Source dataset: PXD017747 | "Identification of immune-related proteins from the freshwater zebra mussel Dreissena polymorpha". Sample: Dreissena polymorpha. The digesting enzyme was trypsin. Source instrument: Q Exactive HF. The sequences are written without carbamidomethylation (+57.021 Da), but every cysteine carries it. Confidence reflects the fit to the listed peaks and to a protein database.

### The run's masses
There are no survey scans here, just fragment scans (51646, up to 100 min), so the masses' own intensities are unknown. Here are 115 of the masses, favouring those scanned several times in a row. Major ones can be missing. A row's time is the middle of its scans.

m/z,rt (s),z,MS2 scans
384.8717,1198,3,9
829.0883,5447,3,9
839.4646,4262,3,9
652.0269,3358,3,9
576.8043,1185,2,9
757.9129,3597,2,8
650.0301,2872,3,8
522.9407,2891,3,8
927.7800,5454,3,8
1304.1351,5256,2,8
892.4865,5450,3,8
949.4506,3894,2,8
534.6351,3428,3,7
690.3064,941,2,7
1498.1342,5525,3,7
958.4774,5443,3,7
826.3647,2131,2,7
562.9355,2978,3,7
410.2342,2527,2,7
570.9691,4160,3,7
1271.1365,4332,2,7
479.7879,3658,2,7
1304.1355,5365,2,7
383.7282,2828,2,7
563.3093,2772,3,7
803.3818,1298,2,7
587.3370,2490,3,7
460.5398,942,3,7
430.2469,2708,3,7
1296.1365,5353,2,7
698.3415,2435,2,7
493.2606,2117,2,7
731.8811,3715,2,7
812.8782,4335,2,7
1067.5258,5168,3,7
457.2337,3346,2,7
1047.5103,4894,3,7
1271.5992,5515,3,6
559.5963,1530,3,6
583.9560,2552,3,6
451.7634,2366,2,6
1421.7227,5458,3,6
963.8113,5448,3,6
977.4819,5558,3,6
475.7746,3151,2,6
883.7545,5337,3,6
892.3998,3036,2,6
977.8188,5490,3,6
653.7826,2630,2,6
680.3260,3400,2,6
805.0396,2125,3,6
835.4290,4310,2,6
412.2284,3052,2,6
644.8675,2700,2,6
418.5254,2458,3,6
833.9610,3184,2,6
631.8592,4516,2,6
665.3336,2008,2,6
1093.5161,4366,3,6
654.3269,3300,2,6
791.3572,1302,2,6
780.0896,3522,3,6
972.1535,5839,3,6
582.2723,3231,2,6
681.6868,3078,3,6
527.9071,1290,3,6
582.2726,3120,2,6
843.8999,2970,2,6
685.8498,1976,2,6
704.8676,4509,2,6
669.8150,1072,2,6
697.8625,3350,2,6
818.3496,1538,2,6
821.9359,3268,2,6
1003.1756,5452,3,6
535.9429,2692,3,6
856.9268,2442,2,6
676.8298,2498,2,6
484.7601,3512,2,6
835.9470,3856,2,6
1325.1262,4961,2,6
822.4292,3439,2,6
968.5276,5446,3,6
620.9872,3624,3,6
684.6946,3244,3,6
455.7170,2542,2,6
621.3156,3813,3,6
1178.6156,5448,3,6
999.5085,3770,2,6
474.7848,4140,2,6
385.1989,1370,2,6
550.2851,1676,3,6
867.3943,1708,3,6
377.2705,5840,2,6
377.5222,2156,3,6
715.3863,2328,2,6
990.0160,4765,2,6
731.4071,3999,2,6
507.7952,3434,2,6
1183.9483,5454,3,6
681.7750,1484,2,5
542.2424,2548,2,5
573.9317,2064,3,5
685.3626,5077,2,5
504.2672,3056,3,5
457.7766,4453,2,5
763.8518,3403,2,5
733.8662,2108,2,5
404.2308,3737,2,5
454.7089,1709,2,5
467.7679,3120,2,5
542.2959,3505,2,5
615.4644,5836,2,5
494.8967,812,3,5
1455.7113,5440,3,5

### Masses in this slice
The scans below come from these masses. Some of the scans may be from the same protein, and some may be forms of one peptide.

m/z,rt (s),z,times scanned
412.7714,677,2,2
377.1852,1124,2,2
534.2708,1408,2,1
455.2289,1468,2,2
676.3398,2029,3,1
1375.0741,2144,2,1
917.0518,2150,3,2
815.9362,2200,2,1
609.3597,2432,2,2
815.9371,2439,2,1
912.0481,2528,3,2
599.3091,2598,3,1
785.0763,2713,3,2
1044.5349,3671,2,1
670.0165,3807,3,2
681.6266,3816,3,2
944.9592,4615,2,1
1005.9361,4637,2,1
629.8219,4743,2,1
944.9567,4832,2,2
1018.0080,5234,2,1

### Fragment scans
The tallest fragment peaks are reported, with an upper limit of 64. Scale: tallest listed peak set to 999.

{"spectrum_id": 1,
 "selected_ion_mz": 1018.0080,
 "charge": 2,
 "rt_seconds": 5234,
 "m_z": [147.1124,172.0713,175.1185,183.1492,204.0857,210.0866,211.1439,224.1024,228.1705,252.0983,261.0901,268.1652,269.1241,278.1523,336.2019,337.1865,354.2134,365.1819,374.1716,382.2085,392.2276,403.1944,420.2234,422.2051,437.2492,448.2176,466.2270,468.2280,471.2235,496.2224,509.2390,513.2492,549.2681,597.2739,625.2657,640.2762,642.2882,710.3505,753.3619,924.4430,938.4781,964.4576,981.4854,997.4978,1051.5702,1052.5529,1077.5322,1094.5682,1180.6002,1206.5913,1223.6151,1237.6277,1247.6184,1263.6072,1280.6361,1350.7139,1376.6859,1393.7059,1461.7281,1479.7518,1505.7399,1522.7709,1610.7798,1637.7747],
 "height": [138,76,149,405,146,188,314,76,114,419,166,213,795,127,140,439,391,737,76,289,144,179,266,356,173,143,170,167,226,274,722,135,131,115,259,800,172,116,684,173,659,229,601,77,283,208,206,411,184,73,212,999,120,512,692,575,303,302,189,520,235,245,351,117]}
Fragment annotation:
147.11 y1
278.15 y2
365.18 y3
422.21 y4
509.24 y5
640.28 y6
753.36 y7
981.49 y9
1094.57 y10
1223.62 y11
1280.64 y12
1393.71 y13
1522.77 y14
172.07 b2
269.12 b3
382.21 b4
513.25 b5
642.29 b6
964.46 y9-NH3
1077.53 y10-NH3
1206.59 y11-NH3
1263.61 y12-NH3
1376.69 y13-NH3
1505.74 y14-NH3
252.10 b3-NH3
496.22 b5-NH3
625.27 b6-NH3
354.21 a4
183.15 internal PL-CO
211.14 internal PL
261.09 internal ME
268.17 internal GPL
374.17 internal LME
471.22 internal PLME
Possible sequences:
1) NGPLMELGEIGK[+43.0058]IMSGSMK: high, 90%
From: Uncharacterized protein (DPMN_117771, A0A9D4JPL9)

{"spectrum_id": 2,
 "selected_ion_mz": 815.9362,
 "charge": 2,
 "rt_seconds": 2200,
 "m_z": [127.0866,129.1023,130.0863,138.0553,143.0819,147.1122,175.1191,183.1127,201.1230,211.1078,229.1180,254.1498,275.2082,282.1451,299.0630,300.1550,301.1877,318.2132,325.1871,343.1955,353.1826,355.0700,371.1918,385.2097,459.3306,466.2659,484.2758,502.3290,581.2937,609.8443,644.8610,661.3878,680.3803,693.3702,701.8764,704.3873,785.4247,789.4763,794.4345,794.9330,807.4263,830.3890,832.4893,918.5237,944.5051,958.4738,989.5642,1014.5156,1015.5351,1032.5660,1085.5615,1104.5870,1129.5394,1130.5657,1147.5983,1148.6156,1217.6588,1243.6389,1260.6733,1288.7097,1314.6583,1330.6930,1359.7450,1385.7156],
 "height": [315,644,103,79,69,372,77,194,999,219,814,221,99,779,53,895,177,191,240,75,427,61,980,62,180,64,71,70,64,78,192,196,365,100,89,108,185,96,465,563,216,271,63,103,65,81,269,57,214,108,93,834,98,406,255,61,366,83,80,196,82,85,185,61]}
Fragment annotation:
147.11 y1
318.21 y2
502.33 y4
704.39 y6
832.49 y7
1032.57 y9
1147.60 y10
1260.67 y11
701.88 y13²⁺
229.12 b2
300.16 b3
371.19 b4
484.28 b5
1014.52 b10
1129.54 b11
129.10 y1-H2O
130.09 y1-NH3
301.19 y2-NH3
944.51 y8-NH3
1015.54 y9-NH3
1130.57 y10-NH3
1243.64 y11-NH3
1385.72 y13-NH3
693.37 y13-NH3²⁺
211.11 b2-H2O
282.15 b3-H2O
353.18 b4-H2O
466.27 b5-H2O
581.29 b6-H2O
201.12 a2
343.20 a4
807.43 precursor-NH3²⁺
143.08 internal AA
Possible sequences:
1) EVAAIDAEKSDALK[+43.0058]K: low, 55%
2) EVAAIDAEK[+43.0058]SDALKK: very low, 30%
3) something unlisted: very low, 15%
From: Uncharacterized protein (DPMN_117771, A0A9D4JPL9)

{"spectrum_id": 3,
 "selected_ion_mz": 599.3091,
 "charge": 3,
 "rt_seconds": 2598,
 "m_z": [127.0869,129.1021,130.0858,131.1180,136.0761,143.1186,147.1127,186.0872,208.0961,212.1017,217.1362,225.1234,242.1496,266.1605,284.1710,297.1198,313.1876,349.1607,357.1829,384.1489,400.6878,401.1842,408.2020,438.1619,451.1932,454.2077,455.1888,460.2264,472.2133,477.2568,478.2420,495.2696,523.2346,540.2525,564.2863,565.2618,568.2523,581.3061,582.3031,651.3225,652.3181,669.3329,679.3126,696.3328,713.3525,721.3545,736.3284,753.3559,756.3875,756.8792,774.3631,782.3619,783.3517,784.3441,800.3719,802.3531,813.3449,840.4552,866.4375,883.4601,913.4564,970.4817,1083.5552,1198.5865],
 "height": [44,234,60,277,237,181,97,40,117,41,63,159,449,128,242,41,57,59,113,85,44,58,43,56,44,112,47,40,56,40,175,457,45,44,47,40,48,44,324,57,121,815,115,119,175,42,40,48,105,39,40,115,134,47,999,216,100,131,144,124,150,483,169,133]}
Fragment annotation:
147.11 y1
284.17 y2
495.27 y4
582.30 y5
669.33 y6
800.37 y7
400.69 y7²⁺
913.46 y8
970.48 y9
1083.56 y10
1198.59 y11
242.15 b2
313.19 b3
713.35 b6
357.18 b6²⁺
883.46 b8
564.29 b10²⁺
651.32 b12²⁺
756.88 b14²⁺
129.10 y1-H2O
130.09 y1-NH3
266.16 y2-H2O
477.26 y4-H2O
478.24 y4-NH3
565.26 y5-NH3
782.36 y7-H2O
783.35 y7-NH3
225.12 b2-NH3
581.31 b5-NH3
696.33 b6-NH3
866.44 b8-NH3
186.09 internal AN
212.10 internal PN
349.16 internal PNH
472.21 internal ANK[+43.0058]D
Possible sequences:
1) IQANK[+43.0058]DLGIMSSPNHK: moderate, 80%
2) something unlisted: very low, 20%
From: Uncharacterized protein (DPMN_117771, A0A9D4JPL9), if the peptide is right

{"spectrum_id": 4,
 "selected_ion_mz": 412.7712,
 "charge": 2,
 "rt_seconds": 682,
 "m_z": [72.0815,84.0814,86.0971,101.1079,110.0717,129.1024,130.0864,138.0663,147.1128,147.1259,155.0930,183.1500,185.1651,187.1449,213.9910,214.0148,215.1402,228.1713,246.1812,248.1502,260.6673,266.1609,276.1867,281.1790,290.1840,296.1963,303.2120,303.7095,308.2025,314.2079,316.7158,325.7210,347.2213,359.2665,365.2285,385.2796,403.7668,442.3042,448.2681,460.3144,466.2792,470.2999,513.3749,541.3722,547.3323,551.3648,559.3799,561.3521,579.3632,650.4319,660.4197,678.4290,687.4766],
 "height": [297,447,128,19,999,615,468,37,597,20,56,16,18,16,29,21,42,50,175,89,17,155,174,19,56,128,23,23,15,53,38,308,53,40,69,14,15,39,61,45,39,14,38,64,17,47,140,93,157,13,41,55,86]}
Fragment annotation:
147.11 y1
246.18 y2
359.27 y3
460.31 y4
559.38 y5
687.48 y6
266.16 b2
365.23 b3
466.28 b4
579.36 b5
290.18 b5²⁺
678.43 b6
129.10 y1-H2O
130.09 y1-NH3
228.17 y2-H2O
442.30 y4-H2O
541.37 y5-H2O
248.15 b2-H2O
347.22 b3-H2O
448.27 b4-H2O
561.35 b5-H2O
281.18 b5-H2O²⁺
660.42 b6-H2O
551.36 a5
650.43 a6
403.77 precursor-H2O²⁺
187.14 internal TL-CO
215.14 internal TL
296.20 internal VTL-H2O
314.21 internal VTL
72.08 imm(V)
84.08 imm(K-NH3)
86.10 imm(L/I)
101.11 imm(K)
110.07 imm(H)
Possible sequences:
1) HKVTLVK: very high, 99%
From: Uncharacterized protein (DPMN_117771, A0A9D4JPL9)

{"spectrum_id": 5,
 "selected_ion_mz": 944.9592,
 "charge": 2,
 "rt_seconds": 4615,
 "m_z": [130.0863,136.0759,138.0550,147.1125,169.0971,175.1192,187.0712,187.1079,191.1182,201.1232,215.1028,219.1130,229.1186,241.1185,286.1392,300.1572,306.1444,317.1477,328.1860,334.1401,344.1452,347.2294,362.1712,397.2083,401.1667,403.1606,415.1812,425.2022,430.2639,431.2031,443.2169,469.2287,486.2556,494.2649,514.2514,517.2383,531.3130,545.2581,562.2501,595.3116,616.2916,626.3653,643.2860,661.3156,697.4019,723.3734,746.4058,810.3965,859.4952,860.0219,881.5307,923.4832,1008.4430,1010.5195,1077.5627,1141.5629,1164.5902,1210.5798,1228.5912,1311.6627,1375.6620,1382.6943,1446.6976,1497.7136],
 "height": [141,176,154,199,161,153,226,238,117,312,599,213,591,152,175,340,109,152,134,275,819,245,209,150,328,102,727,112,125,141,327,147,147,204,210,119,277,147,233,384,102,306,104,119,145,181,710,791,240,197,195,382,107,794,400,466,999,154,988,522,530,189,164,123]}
Fragment annotation:
147.11 y1
347.23 y3
494.26 y4
595.31 y5
723.37 y6
810.40 y7
923.48 y8
1010.52 y9
1141.56 y10
1228.59 y11
1375.66 y12
1446.70 y13
215.10 b2
328.19 b3
443.22 b4
514.25 b5
661.32 b6
130.09 y1-NH3
430.26 y4-CH4SO
531.31 y5-CH4SO
746.41 y7-CH4SO
859.50 y8-CH4SO
1077.56 y10-CH4SO
1164.59 y11-CH4SO
1210.58 y11-H2O
1311.66 y12-CH4SO
1382.69 y13-CH4SO
425.20 b4-H2O
187.11 a2
486.26 a5
300.16 internal LDA
306.14 internal AFS
317.15 internal SQT
334.14 internal DAF
344.15 internal DLD
415.18 internal DLDA
Possible sequences:
1) VDLDAFSMSISQTM[+15.9949]SIK: very high, 99%
From: Uncharacterized protein (DPMN_117771, A0A9D4JPL9)

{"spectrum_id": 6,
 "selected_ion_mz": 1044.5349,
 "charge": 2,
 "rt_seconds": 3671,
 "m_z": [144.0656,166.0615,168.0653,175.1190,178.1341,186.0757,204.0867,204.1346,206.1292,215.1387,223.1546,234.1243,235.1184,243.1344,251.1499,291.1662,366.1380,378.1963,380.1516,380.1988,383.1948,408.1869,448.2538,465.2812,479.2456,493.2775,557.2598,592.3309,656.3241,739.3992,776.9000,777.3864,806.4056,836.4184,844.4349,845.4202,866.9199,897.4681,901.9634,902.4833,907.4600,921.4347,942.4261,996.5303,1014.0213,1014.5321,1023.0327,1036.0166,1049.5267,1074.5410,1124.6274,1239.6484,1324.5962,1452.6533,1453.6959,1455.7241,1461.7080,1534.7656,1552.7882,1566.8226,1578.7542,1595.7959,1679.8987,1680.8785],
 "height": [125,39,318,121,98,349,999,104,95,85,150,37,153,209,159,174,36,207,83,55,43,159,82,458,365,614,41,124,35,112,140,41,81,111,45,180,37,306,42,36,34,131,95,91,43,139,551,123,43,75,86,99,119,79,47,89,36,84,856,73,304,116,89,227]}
Fragment annotation: nothing assigned
Possible sequences: unidentified

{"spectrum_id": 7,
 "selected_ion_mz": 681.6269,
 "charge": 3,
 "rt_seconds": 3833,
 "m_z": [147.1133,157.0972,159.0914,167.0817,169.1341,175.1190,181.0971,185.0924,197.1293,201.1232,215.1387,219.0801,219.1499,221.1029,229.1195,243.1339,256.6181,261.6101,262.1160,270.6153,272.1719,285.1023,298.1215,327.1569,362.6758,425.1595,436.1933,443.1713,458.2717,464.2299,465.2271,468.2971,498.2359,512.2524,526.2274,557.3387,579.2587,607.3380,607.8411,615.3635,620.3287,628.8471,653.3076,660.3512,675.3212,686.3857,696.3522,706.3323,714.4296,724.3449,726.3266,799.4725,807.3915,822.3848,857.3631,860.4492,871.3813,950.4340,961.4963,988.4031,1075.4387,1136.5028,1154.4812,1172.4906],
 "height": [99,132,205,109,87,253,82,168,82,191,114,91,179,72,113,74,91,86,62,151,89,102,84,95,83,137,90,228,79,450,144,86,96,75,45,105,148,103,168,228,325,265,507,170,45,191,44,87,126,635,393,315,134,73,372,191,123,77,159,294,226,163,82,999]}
Fragment annotation:
175.12 y1
464.23 y4
579.26 y5
726.33 y6
857.36 y7
988.40 y8
1075.44 y9
1172.49 y10
285.10 b2
443.17 b4
270.62 b5²⁺
653.31 b6
327.16 b6²⁺
724.34 b7
362.68 b7²⁺
871.38 b8
436.19 b8²⁺
1154.48 y10-H2O
221.10 b2-CH4SO
425.16 b4-H2O
261.61 b5-H2O²⁺
660.35 b7-CH4SO
706.33 b7-H2O
696.35 a7
157.10 internal SP-CO
167.08 internal SP-H2O
185.09 internal SP
219.08 internal M[+15.9949]A
Possible sequences:
1) HM[+15.9949]ASPLAM[+15.9949]PSMMFDSMAR: very high, 99%
From: Uncharacterized protein (DPMN_117771, A0A9D4JPL9)

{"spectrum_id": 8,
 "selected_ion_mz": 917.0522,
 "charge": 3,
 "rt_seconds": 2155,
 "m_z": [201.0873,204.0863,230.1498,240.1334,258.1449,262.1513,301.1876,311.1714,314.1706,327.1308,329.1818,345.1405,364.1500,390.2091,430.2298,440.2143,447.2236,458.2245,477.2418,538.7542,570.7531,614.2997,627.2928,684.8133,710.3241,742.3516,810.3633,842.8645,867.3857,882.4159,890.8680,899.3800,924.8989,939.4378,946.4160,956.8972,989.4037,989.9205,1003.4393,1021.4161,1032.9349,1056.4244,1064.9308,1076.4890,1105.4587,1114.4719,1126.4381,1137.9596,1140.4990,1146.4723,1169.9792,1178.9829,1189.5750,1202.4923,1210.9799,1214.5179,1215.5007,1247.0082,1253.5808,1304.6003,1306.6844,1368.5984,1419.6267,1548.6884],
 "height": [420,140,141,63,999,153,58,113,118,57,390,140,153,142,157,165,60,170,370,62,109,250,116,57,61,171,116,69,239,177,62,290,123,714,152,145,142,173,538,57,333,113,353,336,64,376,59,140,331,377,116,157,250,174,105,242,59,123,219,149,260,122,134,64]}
Fragment annotation:
262.15 y2
390.21 y3
477.24 y4
614.30 y5
742.35 y6
946.42 y8
1003.44 y9
1140.50 y10
570.75 y10²⁺
1253.58 y11
627.29 y11²⁺
1368.60 y12
684.81 y12²⁺
899.38 y16²⁺
956.90 y17²⁺
1021.42 y18²⁺
1064.93 y19²⁺
1146.47 y20²⁺
1210.98 y21²⁺
258.14 b3
329.18 b4
458.22 b5
882.42 y8-CH4SO
939.44 y9-CH4SO
538.75 y10-CH4SO²⁺
1189.58 y11-CH4SO
1304.60 y12-CH4SO
1419.63 y13-CH4SO
1548.69 y14-CH4SO
867.39 y16-CH4SO²⁺
890.87 y16-NH3²⁺
924.90 y17-CH4SO²⁺
1032.93 y19-CH4SO²⁺
1056.42 y19-NH3²⁺
1114.47 y20-CH4SO²⁺
1137.96 y20-NH3²⁺
1178.98 y21-CH4SO²⁺
240.13 b3-H2O
311.17 b4-H2O
440.21 b5-H2O
230.15 a3
301.19 a4
430.23 a5
201.09 internal AE
314.17 internal IAE
364.15 internal AEY
Possible sequences:
1) SGIAEYSEDNAEDDLHGGM[+15.9949]QHSQSR: very high, 99%
From: Uncharacterized protein (DPMN_117771, A0A9D4JPL9)

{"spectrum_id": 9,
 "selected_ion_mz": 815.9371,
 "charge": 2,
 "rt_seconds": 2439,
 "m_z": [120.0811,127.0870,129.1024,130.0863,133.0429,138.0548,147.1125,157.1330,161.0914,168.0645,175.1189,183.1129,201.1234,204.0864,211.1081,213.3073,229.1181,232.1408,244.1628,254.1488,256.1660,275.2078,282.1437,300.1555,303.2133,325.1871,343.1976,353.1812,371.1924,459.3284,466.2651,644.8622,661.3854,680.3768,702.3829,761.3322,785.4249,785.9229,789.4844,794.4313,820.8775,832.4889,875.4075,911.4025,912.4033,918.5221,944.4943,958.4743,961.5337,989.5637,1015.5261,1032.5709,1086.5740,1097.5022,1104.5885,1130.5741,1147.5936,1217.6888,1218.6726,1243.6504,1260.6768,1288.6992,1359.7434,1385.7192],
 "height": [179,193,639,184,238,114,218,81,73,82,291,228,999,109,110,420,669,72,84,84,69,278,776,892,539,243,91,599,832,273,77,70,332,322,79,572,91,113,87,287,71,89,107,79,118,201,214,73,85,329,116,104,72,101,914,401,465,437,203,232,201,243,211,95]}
Fragment annotation:
147.11 y1
275.21 y2
459.33 y4
661.39 y6
832.49 y7
961.53 y8
1032.57 y9
1147.59 y10
1260.68 y11
229.12 b2
300.16 b3
371.19 b4
129.10 y1-H2O
130.09 y1-NH3
1130.57 y10-NH3
1243.65 y11-NH3
1385.72 y13-NH3
211.11 b2-H2O
282.14 b3-H2O
353.18 b4-H2O
466.27 b5-H2O
201.12 a2
343.20 a4
256.17 internal AAI
Possible sequences:
1) EVAAIDAEK[+43.0058]SDALKK: low, 60%
2) something unlisted: low, 40%
From: Uncharacterized protein (DPMN_117771, A0A9D4JPL9), if the peptide is right

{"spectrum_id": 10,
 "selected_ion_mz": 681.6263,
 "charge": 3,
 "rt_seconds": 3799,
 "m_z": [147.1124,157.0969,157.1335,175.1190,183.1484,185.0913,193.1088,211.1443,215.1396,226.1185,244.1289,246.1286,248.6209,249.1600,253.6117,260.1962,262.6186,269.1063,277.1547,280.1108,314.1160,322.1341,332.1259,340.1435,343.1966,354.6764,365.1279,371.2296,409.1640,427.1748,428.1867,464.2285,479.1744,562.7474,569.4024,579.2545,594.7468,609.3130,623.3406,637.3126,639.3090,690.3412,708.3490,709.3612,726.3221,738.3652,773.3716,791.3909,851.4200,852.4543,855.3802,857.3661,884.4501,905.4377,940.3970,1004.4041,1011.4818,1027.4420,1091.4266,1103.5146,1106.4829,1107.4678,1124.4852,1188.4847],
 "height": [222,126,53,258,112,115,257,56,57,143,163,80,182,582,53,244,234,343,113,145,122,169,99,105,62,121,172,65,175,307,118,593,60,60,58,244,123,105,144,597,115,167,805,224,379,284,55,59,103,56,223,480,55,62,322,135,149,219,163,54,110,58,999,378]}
The same precursor as scan 7. A modification may sit on another residue here, which would move the fragments between the two sites. Recurring here: that scan's y1, y4, y5, y6 and y7.
Fragment annotation:
175.12 y1
464.23 y4
579.25 y5
726.32 y6
857.37 y7
1004.40 y8
1091.43 y9
1188.48 y10
594.75 y10²⁺
269.11 b2
340.14 b3
427.17 b4
262.62 b5²⁺
637.31 b6
708.35 b7
354.68 b7²⁺
855.38 b8
940.40 y8-CH4SO
1124.49 y10-CH4SO
562.75 y10-CH4SO²⁺
322.13 b3-H2O
409.16 b4-H2O
253.61 b5-H2O²⁺
690.34 b7-H2O
791.39 b8-CH4SO
609.31 a6
157.10 internal SP-CO
183.15 internal PL-CO
185.09 internal SP
211.14 internal PL
314.12 internal M[+15.9949]PS-H2O
332.13 internal M[+15.9949]PS
Possible sequences:
1) HMASPLAM[+15.9949]PSM[+15.9949]MFDSMAR: high, 95%
From: Uncharacterized protein (DPMN_117771, A0A9D4JPL9)

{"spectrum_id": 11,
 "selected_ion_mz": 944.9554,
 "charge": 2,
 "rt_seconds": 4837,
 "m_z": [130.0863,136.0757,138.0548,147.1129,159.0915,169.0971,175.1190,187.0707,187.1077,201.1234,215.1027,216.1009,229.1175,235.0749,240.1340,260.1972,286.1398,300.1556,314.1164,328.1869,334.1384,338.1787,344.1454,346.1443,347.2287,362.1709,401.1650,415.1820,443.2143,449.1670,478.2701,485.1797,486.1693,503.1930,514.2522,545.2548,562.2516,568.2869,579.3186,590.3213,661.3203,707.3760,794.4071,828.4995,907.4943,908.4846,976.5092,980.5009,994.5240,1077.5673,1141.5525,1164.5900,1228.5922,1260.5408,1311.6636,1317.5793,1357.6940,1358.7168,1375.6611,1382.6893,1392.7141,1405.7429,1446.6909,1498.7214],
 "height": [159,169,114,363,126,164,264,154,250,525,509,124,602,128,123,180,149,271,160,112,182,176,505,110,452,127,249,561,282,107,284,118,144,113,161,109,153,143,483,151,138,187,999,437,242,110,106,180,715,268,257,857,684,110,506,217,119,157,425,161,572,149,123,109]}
Same precursor as scan 5, but 4 min later. A modification may sit on another residue here, which would move the fragments between the two sites. Shared peaks include that scan's b5, b6, y1, y3, y10, y11, y12 and y13.
Fragment annotation:
147.11 y1
260.20 y2
347.23 y3
478.27 y4
579.32 y5
707.38 y6
794.41 y7
907.49 y8
994.52 y9
1141.55 y10
1228.59 y11
1375.66 y12
1446.69 y13
215.10 b2
328.19 b3
443.21 b4
514.25 b5
661.32 b6
130.09 y1-NH3
976.51 y9-H2O
1077.57 y10-CH4SO
1164.59 y11-CH4SO
1311.66 y12-CH4SO
187.11 a2
187.07 internal DA
201.12 internal SI
229.12 internal DL
235.07 internal SM[+15.9949]
300.16 internal LDA
334.14 internal DAF
344.15 internal DLD
415.18 internal DLDA
Possible sequences:
1) VDLDAFSM[+15.9949]SISQTMSIK: very high, 99%
From: Uncharacterized protein (DPMN_117771, A0A9D4JPL9)

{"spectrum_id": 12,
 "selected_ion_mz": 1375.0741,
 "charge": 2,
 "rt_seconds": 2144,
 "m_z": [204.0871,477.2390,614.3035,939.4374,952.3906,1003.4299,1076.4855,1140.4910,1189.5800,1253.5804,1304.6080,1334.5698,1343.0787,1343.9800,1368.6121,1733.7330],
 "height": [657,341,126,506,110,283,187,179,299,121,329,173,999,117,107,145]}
Same neutral mass as scan 8, at another charge and at about the same time. Recurring here: scan 8's y4, y5, y9, y10, y11 and y12.
Fragment annotation:
477.24 y4
614.30 y5
1003.43 y9
1140.49 y10
1253.58 y11
1368.61 y12
952.39 b9
939.44 y9-CH4SO
1189.58 y11-CH4SO
1304.61 y12-CH4SO
1343.08 precursor-CH4SO²⁺
Possible sequences:
1) SGIAEYSEDNAEDDLHGGM[+15.9949]QHSQSR: high, 90%
From: Uncharacterized protein (DPMN_117771, A0A9D4JPL9)

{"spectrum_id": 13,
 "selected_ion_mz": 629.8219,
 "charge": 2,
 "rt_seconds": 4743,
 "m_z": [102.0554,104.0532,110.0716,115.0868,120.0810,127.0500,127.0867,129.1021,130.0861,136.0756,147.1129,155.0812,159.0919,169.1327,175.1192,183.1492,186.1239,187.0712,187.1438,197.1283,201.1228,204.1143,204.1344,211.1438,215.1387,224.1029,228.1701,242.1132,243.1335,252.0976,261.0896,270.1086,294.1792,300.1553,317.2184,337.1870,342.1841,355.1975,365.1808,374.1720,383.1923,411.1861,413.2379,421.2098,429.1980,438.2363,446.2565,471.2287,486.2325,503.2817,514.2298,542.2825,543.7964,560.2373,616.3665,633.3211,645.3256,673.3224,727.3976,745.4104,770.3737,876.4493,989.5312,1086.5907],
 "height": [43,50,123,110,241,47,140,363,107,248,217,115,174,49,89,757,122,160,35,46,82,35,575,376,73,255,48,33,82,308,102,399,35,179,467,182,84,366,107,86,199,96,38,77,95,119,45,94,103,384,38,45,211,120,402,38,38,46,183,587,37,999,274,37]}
Fragment annotation:
147.11 y1
204.13 y2
317.22 y3
446.26 y4
503.28 y5
616.37 y6
745.41 y7
876.45 y8
989.53 y9
1086.59 y10
543.80 y10²⁺
270.11 b3
383.19 b4
514.23 b5
129.10 y1-H2O
130.09 y1-NH3
186.12 y2-H2O
727.40 y7-H2O
252.10 b3-H2O
365.18 b4-H2O
242.11 a3
355.20 a4
127.09 internal GP-CO
155.08 internal GP
183.15 internal PL-CO
187.07 internal GE
211.14 internal PL
215.14 internal EL-CO
243.13 internal EL
261.09 internal ME
300.16 internal ELG
342.18 internal PLM
374.17 internal LME
413.24 internal LGEI
429.20 internal ELGE
471.23 internal PLME
102.06 imm(E)
104.05 imm(M)
Possible sequences:
1) N[+0.9840]GPLMELGEIGK: very high, 99%
From: Uncharacterized protein (DPMN_117771, A0A9D4JPL9)

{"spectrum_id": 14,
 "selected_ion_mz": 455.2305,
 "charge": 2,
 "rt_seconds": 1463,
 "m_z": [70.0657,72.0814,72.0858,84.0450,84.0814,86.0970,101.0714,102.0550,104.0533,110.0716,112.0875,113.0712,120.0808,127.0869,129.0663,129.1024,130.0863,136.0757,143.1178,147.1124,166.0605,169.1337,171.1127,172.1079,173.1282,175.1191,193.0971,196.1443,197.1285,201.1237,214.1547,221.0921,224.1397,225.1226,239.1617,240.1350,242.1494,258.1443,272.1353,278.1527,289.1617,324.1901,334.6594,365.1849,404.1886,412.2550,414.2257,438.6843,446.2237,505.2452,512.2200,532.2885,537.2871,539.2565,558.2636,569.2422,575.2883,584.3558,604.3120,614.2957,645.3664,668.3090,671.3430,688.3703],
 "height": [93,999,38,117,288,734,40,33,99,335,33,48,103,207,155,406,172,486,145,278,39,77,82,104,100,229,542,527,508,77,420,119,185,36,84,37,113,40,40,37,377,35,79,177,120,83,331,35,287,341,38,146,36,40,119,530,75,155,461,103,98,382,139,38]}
Fragment annotation:
147.11 y1
278.15 y2
365.18 y3
512.22 y4
569.24 y5
668.31 y6
334.66 y6²⁺
242.15 b2
129.10 y1-H2O
130.09 y1-NH3
505.25 y5-CH4SO
604.31 y6-CH4SO
224.14 b2-H2O
225.12 b2-NH3
324.19 b3-NH3
614.30 b6-H2O
101.07 a1
214.15 a2
446.22 precursor-H2O²⁺
72.08 imm(V)
84.05 imm(Q-NH3)
84.08 imm(K-NH3)
86.10 imm(L/I)
104.05 imm(M)
Possible sequences:
1) QIVGM[+15.9949]SMK: very high, 99%
From: Uncharacterized protein (DPMN_117771, A0A9D4JPL9)

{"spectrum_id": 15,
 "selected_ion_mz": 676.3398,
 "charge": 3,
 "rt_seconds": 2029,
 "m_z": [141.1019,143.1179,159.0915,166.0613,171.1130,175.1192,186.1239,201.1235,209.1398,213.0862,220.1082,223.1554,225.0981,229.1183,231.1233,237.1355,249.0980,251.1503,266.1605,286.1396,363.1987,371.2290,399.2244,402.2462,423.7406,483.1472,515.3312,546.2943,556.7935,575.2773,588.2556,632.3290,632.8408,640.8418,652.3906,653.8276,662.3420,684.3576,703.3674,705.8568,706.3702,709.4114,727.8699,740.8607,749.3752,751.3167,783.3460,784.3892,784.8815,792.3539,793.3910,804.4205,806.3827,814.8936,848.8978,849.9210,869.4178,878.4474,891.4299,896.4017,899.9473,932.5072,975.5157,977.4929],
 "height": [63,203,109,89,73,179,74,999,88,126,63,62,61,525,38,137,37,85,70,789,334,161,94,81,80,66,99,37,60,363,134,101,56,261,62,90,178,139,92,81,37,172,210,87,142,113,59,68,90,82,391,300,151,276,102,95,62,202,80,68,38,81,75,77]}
Fragment annotation:
175.12 y1
363.20 y3
575.28 y5
703.37 y6
804.42 y7
975.52 y8
556.79 y9²⁺
662.34 y11²⁺
705.86 y12²⁺
749.38 y13²⁺
814.89 y14²⁺
899.95 y16²⁺
229.12 b2
286.14 b3
399.22 b4
653.83 y11-NH3²⁺
740.86 y13-NH3²⁺
806.38 y14-NH3²⁺
891.43 y16-NH3²⁺
201.12 a2
371.23 a4
143.12 internal LG-CO
171.11 internal LG
213.09 internal PD
Possible sequences:
1) DLGIMSSPNHK[+43.0058]TKPDSTR: high, 85%
2) something unlisted: very low, 15%
From: Uncharacterized protein (DPMN_117771, A0A9D4JPL9)

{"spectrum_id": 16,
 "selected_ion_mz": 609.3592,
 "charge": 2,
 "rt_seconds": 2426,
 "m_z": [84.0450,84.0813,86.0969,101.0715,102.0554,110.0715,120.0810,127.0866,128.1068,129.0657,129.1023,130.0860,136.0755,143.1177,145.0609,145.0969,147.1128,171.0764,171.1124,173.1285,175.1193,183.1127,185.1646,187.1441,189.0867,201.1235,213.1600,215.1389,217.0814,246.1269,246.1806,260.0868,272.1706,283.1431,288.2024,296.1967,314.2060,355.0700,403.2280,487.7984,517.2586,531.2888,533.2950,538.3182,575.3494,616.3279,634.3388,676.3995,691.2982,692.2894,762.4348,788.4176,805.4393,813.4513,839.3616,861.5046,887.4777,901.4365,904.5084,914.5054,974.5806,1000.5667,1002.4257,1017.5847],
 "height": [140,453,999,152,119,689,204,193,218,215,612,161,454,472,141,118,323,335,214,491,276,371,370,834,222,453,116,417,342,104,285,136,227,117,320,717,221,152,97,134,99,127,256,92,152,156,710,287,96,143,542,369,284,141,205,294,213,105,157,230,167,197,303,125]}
Fragment annotation:
147.11 y1
246.18 y2
533.30 y5
634.34 y6
805.44 y7
403.23 y7²⁺
904.51 y8
1017.58 y9
201.12 b2
314.21 b3
129.10 y1-H2O
130.09 y1-NH3
616.33 y6-H2O
788.42 y7-NH3
887.48 y8-NH3
1000.57 y9-NH3
183.11 b2-H2O
296.20 b3-H2O
173.13 a2
84.05 imm(E-H2O)
84.08 imm(K-NH3)
86.10 imm(L/I)
102.06 imm(E)
Possible sequences:
1) VTLVK[+43.0058]TGTEVK: high, 90%
From: Uncharacterized protein (DPMN_117771, A0A9D4JPL9)

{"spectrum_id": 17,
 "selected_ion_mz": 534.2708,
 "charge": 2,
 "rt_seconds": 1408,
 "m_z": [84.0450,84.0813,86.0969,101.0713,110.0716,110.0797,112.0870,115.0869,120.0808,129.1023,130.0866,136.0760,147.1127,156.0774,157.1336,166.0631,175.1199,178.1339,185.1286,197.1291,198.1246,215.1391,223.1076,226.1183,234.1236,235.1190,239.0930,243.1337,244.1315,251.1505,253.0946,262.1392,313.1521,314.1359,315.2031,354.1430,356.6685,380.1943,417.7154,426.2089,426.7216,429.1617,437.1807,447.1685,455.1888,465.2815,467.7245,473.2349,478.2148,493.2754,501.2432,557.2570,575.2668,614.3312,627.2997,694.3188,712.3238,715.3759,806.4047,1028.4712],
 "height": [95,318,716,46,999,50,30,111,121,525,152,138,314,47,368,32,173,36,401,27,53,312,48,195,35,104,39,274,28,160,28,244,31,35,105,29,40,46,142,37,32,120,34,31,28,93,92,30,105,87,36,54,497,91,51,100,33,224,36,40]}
Fragment annotation:
147.11 y1
262.14 y2
478.21 y4
575.27 y5
712.32 y6
356.67 y6²⁺
243.13 b2
493.28 b4
806.40 b7
129.10 y1-H2O
130.09 y1-NH3
244.13 y2-H2O
557.26 y5-H2O
694.32 y6-H2O
215.14 a2
465.28 a4
235.12 internal HP
251.15 internal IH
314.14 internal PTD
380.19 internal EIH
429.16 internal PTDD
84.05 imm(E-H2O)
84.08 imm(K-NH3)
86.10 imm(L/I)
110.07 imm(H)
Possible sequences:
1) LEIHPTDDK: very high, 99%
From: Uncharacterized protein (DPMN_117771, A0A9D4JPL9)

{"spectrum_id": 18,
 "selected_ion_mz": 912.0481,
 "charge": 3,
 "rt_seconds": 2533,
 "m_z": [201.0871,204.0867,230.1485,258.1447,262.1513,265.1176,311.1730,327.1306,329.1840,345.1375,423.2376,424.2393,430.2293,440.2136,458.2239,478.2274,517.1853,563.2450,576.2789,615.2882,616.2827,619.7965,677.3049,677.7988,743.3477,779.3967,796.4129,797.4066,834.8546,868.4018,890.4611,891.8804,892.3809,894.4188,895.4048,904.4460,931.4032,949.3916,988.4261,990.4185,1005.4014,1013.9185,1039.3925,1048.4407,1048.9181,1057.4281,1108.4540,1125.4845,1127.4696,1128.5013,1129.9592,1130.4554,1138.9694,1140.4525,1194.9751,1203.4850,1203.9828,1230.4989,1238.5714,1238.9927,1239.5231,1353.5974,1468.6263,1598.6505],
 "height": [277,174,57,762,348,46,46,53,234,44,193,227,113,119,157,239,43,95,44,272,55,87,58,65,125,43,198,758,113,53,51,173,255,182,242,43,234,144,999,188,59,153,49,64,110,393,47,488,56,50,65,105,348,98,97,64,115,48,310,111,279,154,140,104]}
Compared with scan 12, this peptide measures about 15.01 Da lighter. Moved by the same mass: scan 12's y9 to 988.43, y10 to 1125.48, y11 to 1238.57, y12 to 1353.60.
Fragment annotation:
262.15 y2
478.23 y4
615.29 y5
743.35 y6
931.40 y8
988.43 y9
1125.48 y10
563.25 y10²⁺
1238.57 y11
619.80 y11²⁺
1353.60 y12
677.30 y12²⁺
1468.63 y13
834.85 y15²⁺
891.88 y16²⁺
949.39 y17²⁺
1013.92 y18²⁺
1057.43 y19²⁺
1138.97 y20²⁺
1203.49 y21²⁺
1238.99 y22²⁺
258.14 b3
329.18 b4
458.22 b5
1108.45 y10-NH3
1005.40 y18-NH3²⁺
1048.92 y19-NH3²⁺
1129.96 y20-H2O²⁺
1130.46 y20-NH3²⁺
1194.98 y21-NH3²⁺
1230.50 y22-NH3²⁺
311.17 b4-H2O
440.21 b5-H2O
230.15 a3
430.23 a5
201.09 internal AE
892.38 y16²⁺ 13C
1203.98 y21²⁺ 13C
Possible sequences:
1) SGIAEYSEDNAEDDLHGGMQHSQ[+0.9840]SR: very high, 98%
From: Uncharacterized protein (DPMN_117771, A0A9D4JPL9)

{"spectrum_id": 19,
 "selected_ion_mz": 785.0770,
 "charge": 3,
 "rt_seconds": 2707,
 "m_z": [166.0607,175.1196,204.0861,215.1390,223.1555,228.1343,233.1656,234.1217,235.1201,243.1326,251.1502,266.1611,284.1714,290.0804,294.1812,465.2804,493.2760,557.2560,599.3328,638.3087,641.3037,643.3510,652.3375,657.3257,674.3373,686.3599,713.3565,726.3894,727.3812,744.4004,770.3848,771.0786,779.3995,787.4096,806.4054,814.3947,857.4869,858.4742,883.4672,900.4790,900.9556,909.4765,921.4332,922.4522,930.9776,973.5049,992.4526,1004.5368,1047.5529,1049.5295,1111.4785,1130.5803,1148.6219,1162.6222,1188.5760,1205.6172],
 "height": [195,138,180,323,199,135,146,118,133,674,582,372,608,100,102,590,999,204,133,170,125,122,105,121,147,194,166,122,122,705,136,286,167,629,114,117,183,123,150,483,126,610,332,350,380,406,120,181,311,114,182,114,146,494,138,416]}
Relative to scan 17, this peptide measures about 1285.68 Da heavier. Shared peaks include scan 17's b2, b4 and b7.
Fragment annotation:
284.17 y2
599.33 y5
686.36 y6
787.41 y7
900.48 y8
1047.55 y9
1148.62 y10
930.98 y17²⁺
243.13 b2
493.28 b4
806.41 b7
921.43 b8
1049.53 b9
1205.62 b11
727.38 b13²⁺
266.16 y2-H2O
770.38 y7-NH3
883.47 y8-NH3
922.45 y17-NH3²⁺
1130.58 b10-H2O
1188.58 b11-NH3
215.14 a2
465.28 a4
779.40 precursor-NH3³⁺
223.16 internal IH-CO
235.12 internal HP
251.15 internal IH
557.26 internal PTDDK
Possible sequences:
1) LEIHPTDDKVGTFITSSGK[+43.0058]HK: moderate, 75%
2) LEIHPTDDK[+43.0058]VGTFITSSGKHK: very low, 5%
3) something unlisted: very low, 20%
From: Uncharacterized protein (DPMN_117771, A0A9D4JPL9), if the peptide is right

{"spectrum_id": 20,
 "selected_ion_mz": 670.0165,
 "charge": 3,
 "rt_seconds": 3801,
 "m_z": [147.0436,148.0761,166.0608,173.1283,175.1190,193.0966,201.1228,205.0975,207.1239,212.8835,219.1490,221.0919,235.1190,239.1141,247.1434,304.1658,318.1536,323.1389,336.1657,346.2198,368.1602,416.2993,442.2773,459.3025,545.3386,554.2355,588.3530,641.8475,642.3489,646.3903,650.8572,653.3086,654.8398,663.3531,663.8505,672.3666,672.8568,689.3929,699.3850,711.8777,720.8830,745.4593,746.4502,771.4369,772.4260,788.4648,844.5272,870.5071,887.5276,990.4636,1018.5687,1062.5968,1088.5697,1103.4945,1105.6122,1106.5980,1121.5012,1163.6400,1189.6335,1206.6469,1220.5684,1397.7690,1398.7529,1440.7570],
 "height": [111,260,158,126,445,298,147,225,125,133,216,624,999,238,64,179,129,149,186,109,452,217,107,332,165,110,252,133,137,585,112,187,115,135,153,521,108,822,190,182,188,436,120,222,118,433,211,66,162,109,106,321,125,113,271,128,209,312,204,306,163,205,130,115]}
Fragment annotation:
175.12 y1
346.22 y2
459.30 y3
588.35 y4
689.39 y5
788.46 y6
887.53 y7
1018.57 y8
1105.61 y9
1206.65 y10
672.37 y11²⁺
1440.76 y12
720.88 y12²⁺
221.09 b2
368.16 b3
990.46 b9
1121.50 b10
1220.57 b11
442.28 y3-NH3
771.44 y6-NH3
870.51 y7-NH3
1088.57 y9-NH3
1189.63 y10-NH3
663.35 y11-H2O²⁺
663.85 y11-NH3²⁺
711.88 y12-H2O²⁺
1103.49 b10-H2O
193.10 a2
173.13 internal VT-CO
201.12 internal VT
205.10 internal GF
207.12 internal PH-CO
219.15 internal FV-CO
235.12 internal PH
239.11 internal HT
247.14 internal FV
304.17 internal GFV
318.15 internal TPH-H2O
336.17 internal TPH
554.24 internal PHTSM
653.31 internal PHTSMV
Possible sequences:
1) YGFVTPHTSMVVTELK[+43.0058]R: high, 90%
From: Uncharacterized protein (DPMN_117771, A0A9D4JPL9)

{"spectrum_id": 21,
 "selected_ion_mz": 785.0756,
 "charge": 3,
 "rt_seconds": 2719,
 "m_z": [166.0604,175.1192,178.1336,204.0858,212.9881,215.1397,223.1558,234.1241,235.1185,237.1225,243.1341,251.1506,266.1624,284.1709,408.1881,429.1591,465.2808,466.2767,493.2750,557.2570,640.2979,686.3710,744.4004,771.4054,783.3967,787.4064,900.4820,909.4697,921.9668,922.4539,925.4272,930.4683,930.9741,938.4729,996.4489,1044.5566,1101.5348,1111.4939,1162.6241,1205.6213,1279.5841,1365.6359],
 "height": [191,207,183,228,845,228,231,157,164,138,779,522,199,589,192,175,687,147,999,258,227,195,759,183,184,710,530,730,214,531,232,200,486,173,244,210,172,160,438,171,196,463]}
Fragment annotation:
284.17 y2
787.41 y7
900.48 y8
930.97 y17²⁺
243.13 b2
493.28 b4
1205.62 b11
266.16 y2-H2O
921.97 y17-H2O²⁺
922.45 y17-NH3²⁺
215.14 a2
465.28 a4
429.16 internal PTDD
557.26 internal PTDDK
Possible sequences:
1) LEIHPTDDKVGTFITSSGK[+43.0058]HK: very low, 30%
2) something unlisted: moderate, 70%
From: Uncharacterized protein (DPMN_117771, A0A9D4JPL9), if the peptide is right

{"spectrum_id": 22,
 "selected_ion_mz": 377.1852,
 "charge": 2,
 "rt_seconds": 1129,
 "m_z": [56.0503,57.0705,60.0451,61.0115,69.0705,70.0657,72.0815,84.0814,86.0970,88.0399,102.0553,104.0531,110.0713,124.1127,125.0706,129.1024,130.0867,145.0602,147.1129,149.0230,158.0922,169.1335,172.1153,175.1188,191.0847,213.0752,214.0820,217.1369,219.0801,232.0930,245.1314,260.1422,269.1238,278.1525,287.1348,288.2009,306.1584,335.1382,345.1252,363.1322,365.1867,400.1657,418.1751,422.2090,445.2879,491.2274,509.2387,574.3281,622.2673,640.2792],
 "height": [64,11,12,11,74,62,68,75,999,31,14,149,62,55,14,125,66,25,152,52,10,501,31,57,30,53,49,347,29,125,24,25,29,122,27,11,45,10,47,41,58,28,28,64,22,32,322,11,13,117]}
Against scan 1, the neutral mass is about 1281.65 Da lighter. The peaks in common include scan 1's y1, y2, y3, y4, y5 and y6.
Fragment annotation:
147.11 y1
278.15 y2
365.19 y3
422.21 y4
509.24 y5
640.28 y6
245.13 b2
129.10 y1-H2O
130.09 y1-NH3
260.14 y2-H2O
491.23 y5-H2O
622.27 y6-H2O
217.14 a2
145.06 internal SG
191.08 internal MS-CO
214.08 internal SGS-H2O
219.08 internal MS
232.09 internal SGS
363.13 internal MSGS
60.05 imm(S)
84.08 imm(K-NH3)
86.10 imm(L/I)
104.05 imm(M)
Possible sequences:
1) IMSGSMK: very high, 99%
From: Uncharacterized protein (DPMN_117771, A0A9D4JPL9)

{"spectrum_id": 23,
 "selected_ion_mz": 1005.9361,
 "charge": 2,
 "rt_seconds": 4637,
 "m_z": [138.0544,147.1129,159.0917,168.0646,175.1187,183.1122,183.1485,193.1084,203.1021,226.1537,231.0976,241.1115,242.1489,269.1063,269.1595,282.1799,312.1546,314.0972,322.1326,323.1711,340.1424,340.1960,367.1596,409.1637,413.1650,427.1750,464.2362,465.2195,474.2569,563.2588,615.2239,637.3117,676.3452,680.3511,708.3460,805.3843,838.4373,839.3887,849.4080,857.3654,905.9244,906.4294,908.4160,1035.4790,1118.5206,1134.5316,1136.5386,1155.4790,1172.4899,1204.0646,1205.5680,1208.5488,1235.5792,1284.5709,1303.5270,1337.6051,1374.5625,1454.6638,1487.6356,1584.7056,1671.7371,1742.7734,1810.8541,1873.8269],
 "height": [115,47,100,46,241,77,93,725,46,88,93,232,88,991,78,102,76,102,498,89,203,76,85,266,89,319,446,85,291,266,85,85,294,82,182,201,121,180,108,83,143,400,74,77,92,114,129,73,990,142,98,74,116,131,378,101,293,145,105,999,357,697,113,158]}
Relative to scan 10, this peptide measures about 32.00 Da lighter. Shared peaks include scan 10's b2, b3, b4, b6, b7, y1 and y7.
Fragment annotation:
175.12 y1
857.37 y7
1172.49 y10
1303.53 y11
1374.56 y12
1487.64 y13
1584.71 y14
1671.74 y15
1742.77 y16
1873.83 y17
269.11 b2
340.14 b3
427.18 b4
637.31 b6
708.35 b7
839.39 b8
322.13 b3-H2O
409.16 b4-H2O
241.11 a2
680.35 a7
282.18 internal PLA
Possible sequences:
1) HMASPLAMPSMMFDSMAR: very high, 99%
From: Uncharacterized protein (DPMN_117771, A0A9D4JPL9)

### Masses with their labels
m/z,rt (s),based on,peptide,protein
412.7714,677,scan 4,HKVTLVK,Uncharacterized protein (A0A9D4JPL9)
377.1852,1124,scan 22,IMSGSMK,Uncharacterized protein (A0A9D4JPL9)
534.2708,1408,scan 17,LEIHPTDDK,Uncharacterized protein (A0A9D4JPL9)
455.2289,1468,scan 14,QIVGM[+15.9949]SMK,Uncharacterized protein (A0A9D4JPL9)
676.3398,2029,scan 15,DLGIMSSPNHK[+43.0058]TKPDSTR,Uncharacterized protein (A0A9D4JPL9)
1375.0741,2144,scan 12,SGIAEYSEDNAEDDLHGGM[+15.9949]QHSQSR,Uncharacterized protein (A0A9D4JPL9)
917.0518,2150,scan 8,SGIAEYSEDNAEDDLHGGM[+15.9949]QHSQSR,Uncharacterized protein (A0A9D4JPL9)
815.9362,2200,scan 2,EVAAIDAEKSDALK[+43.0058]K (site uncertain),Uncharacterized protein (A0A9D4JPL9)
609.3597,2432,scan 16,VTLVK[+43.0058]TGTEVK,Uncharacterized protein (A0A9D4JPL9)
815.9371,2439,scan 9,EVAAIDAEK[+43.0058]SDALKK (uncertain),"Uncharacterized protein (A0A9D4JPL9), if the peptide is right"
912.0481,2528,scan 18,SGIAEYSEDNAEDDLHGGMQHSQ[+0.9840]SR,Uncharacterized protein (A0A9D4JPL9)
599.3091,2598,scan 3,IQANK[+43.0058]DLGIMSSPNHK (uncertain),"Uncharacterized protein (A0A9D4JPL9), if the peptide is right"
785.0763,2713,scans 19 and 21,LEIHPTDDKVGTFITSSGK[+43.0058]HK (uncertain),"Uncharacterized protein (A0A9D4JPL9), if the peptide is right"
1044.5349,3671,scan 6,unassigned,-
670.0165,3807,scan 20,YGFVTPHTSMVVTELK[+43.0058]R,Uncharacterized protein (A0A9D4JPL9)
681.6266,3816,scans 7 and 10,HM[+15.9949]ASPLAM[+15.9949]PSMMFDSMAR,Uncharacterized protein (A0A9D4JPL9)
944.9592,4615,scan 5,VDLDAFSMSISQTM[+15.9949]SIK,Uncharacterized protein (A0A9D4JPL9)
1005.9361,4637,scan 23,HMASPLAMPSMMFDSMAR,Uncharacterized protein (A0A9D4JPL9)
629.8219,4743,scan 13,N[+0.9840]GPLMELGEIGK,Uncharacterized protein (A0A9D4JPL9)
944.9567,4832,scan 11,VDLDAFSM[+15.9949]SISQTMSIK,Uncharacterized protein (A0A9D4JPL9)
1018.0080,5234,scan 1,NGPLMELGEIGK[+43.0058]IMSGSMK,Uncharacterized protein (A0A9D4JPL9)

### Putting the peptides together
- Scans 1, 2, 4, 5, 7, 8, 10, 11, 12, 13, 14, 15, 16, 17, 18, 20, 22 and 23: 13 peptides of Uncharacterized protein (DPMN_117771, A0A9D4JPL9). These scans cover residues 564-603, 605-647, 656-673, 804-820, 827-854 and 865-877 of its 884 residues. Scans 3, 9, 19 and 21 may belong here too.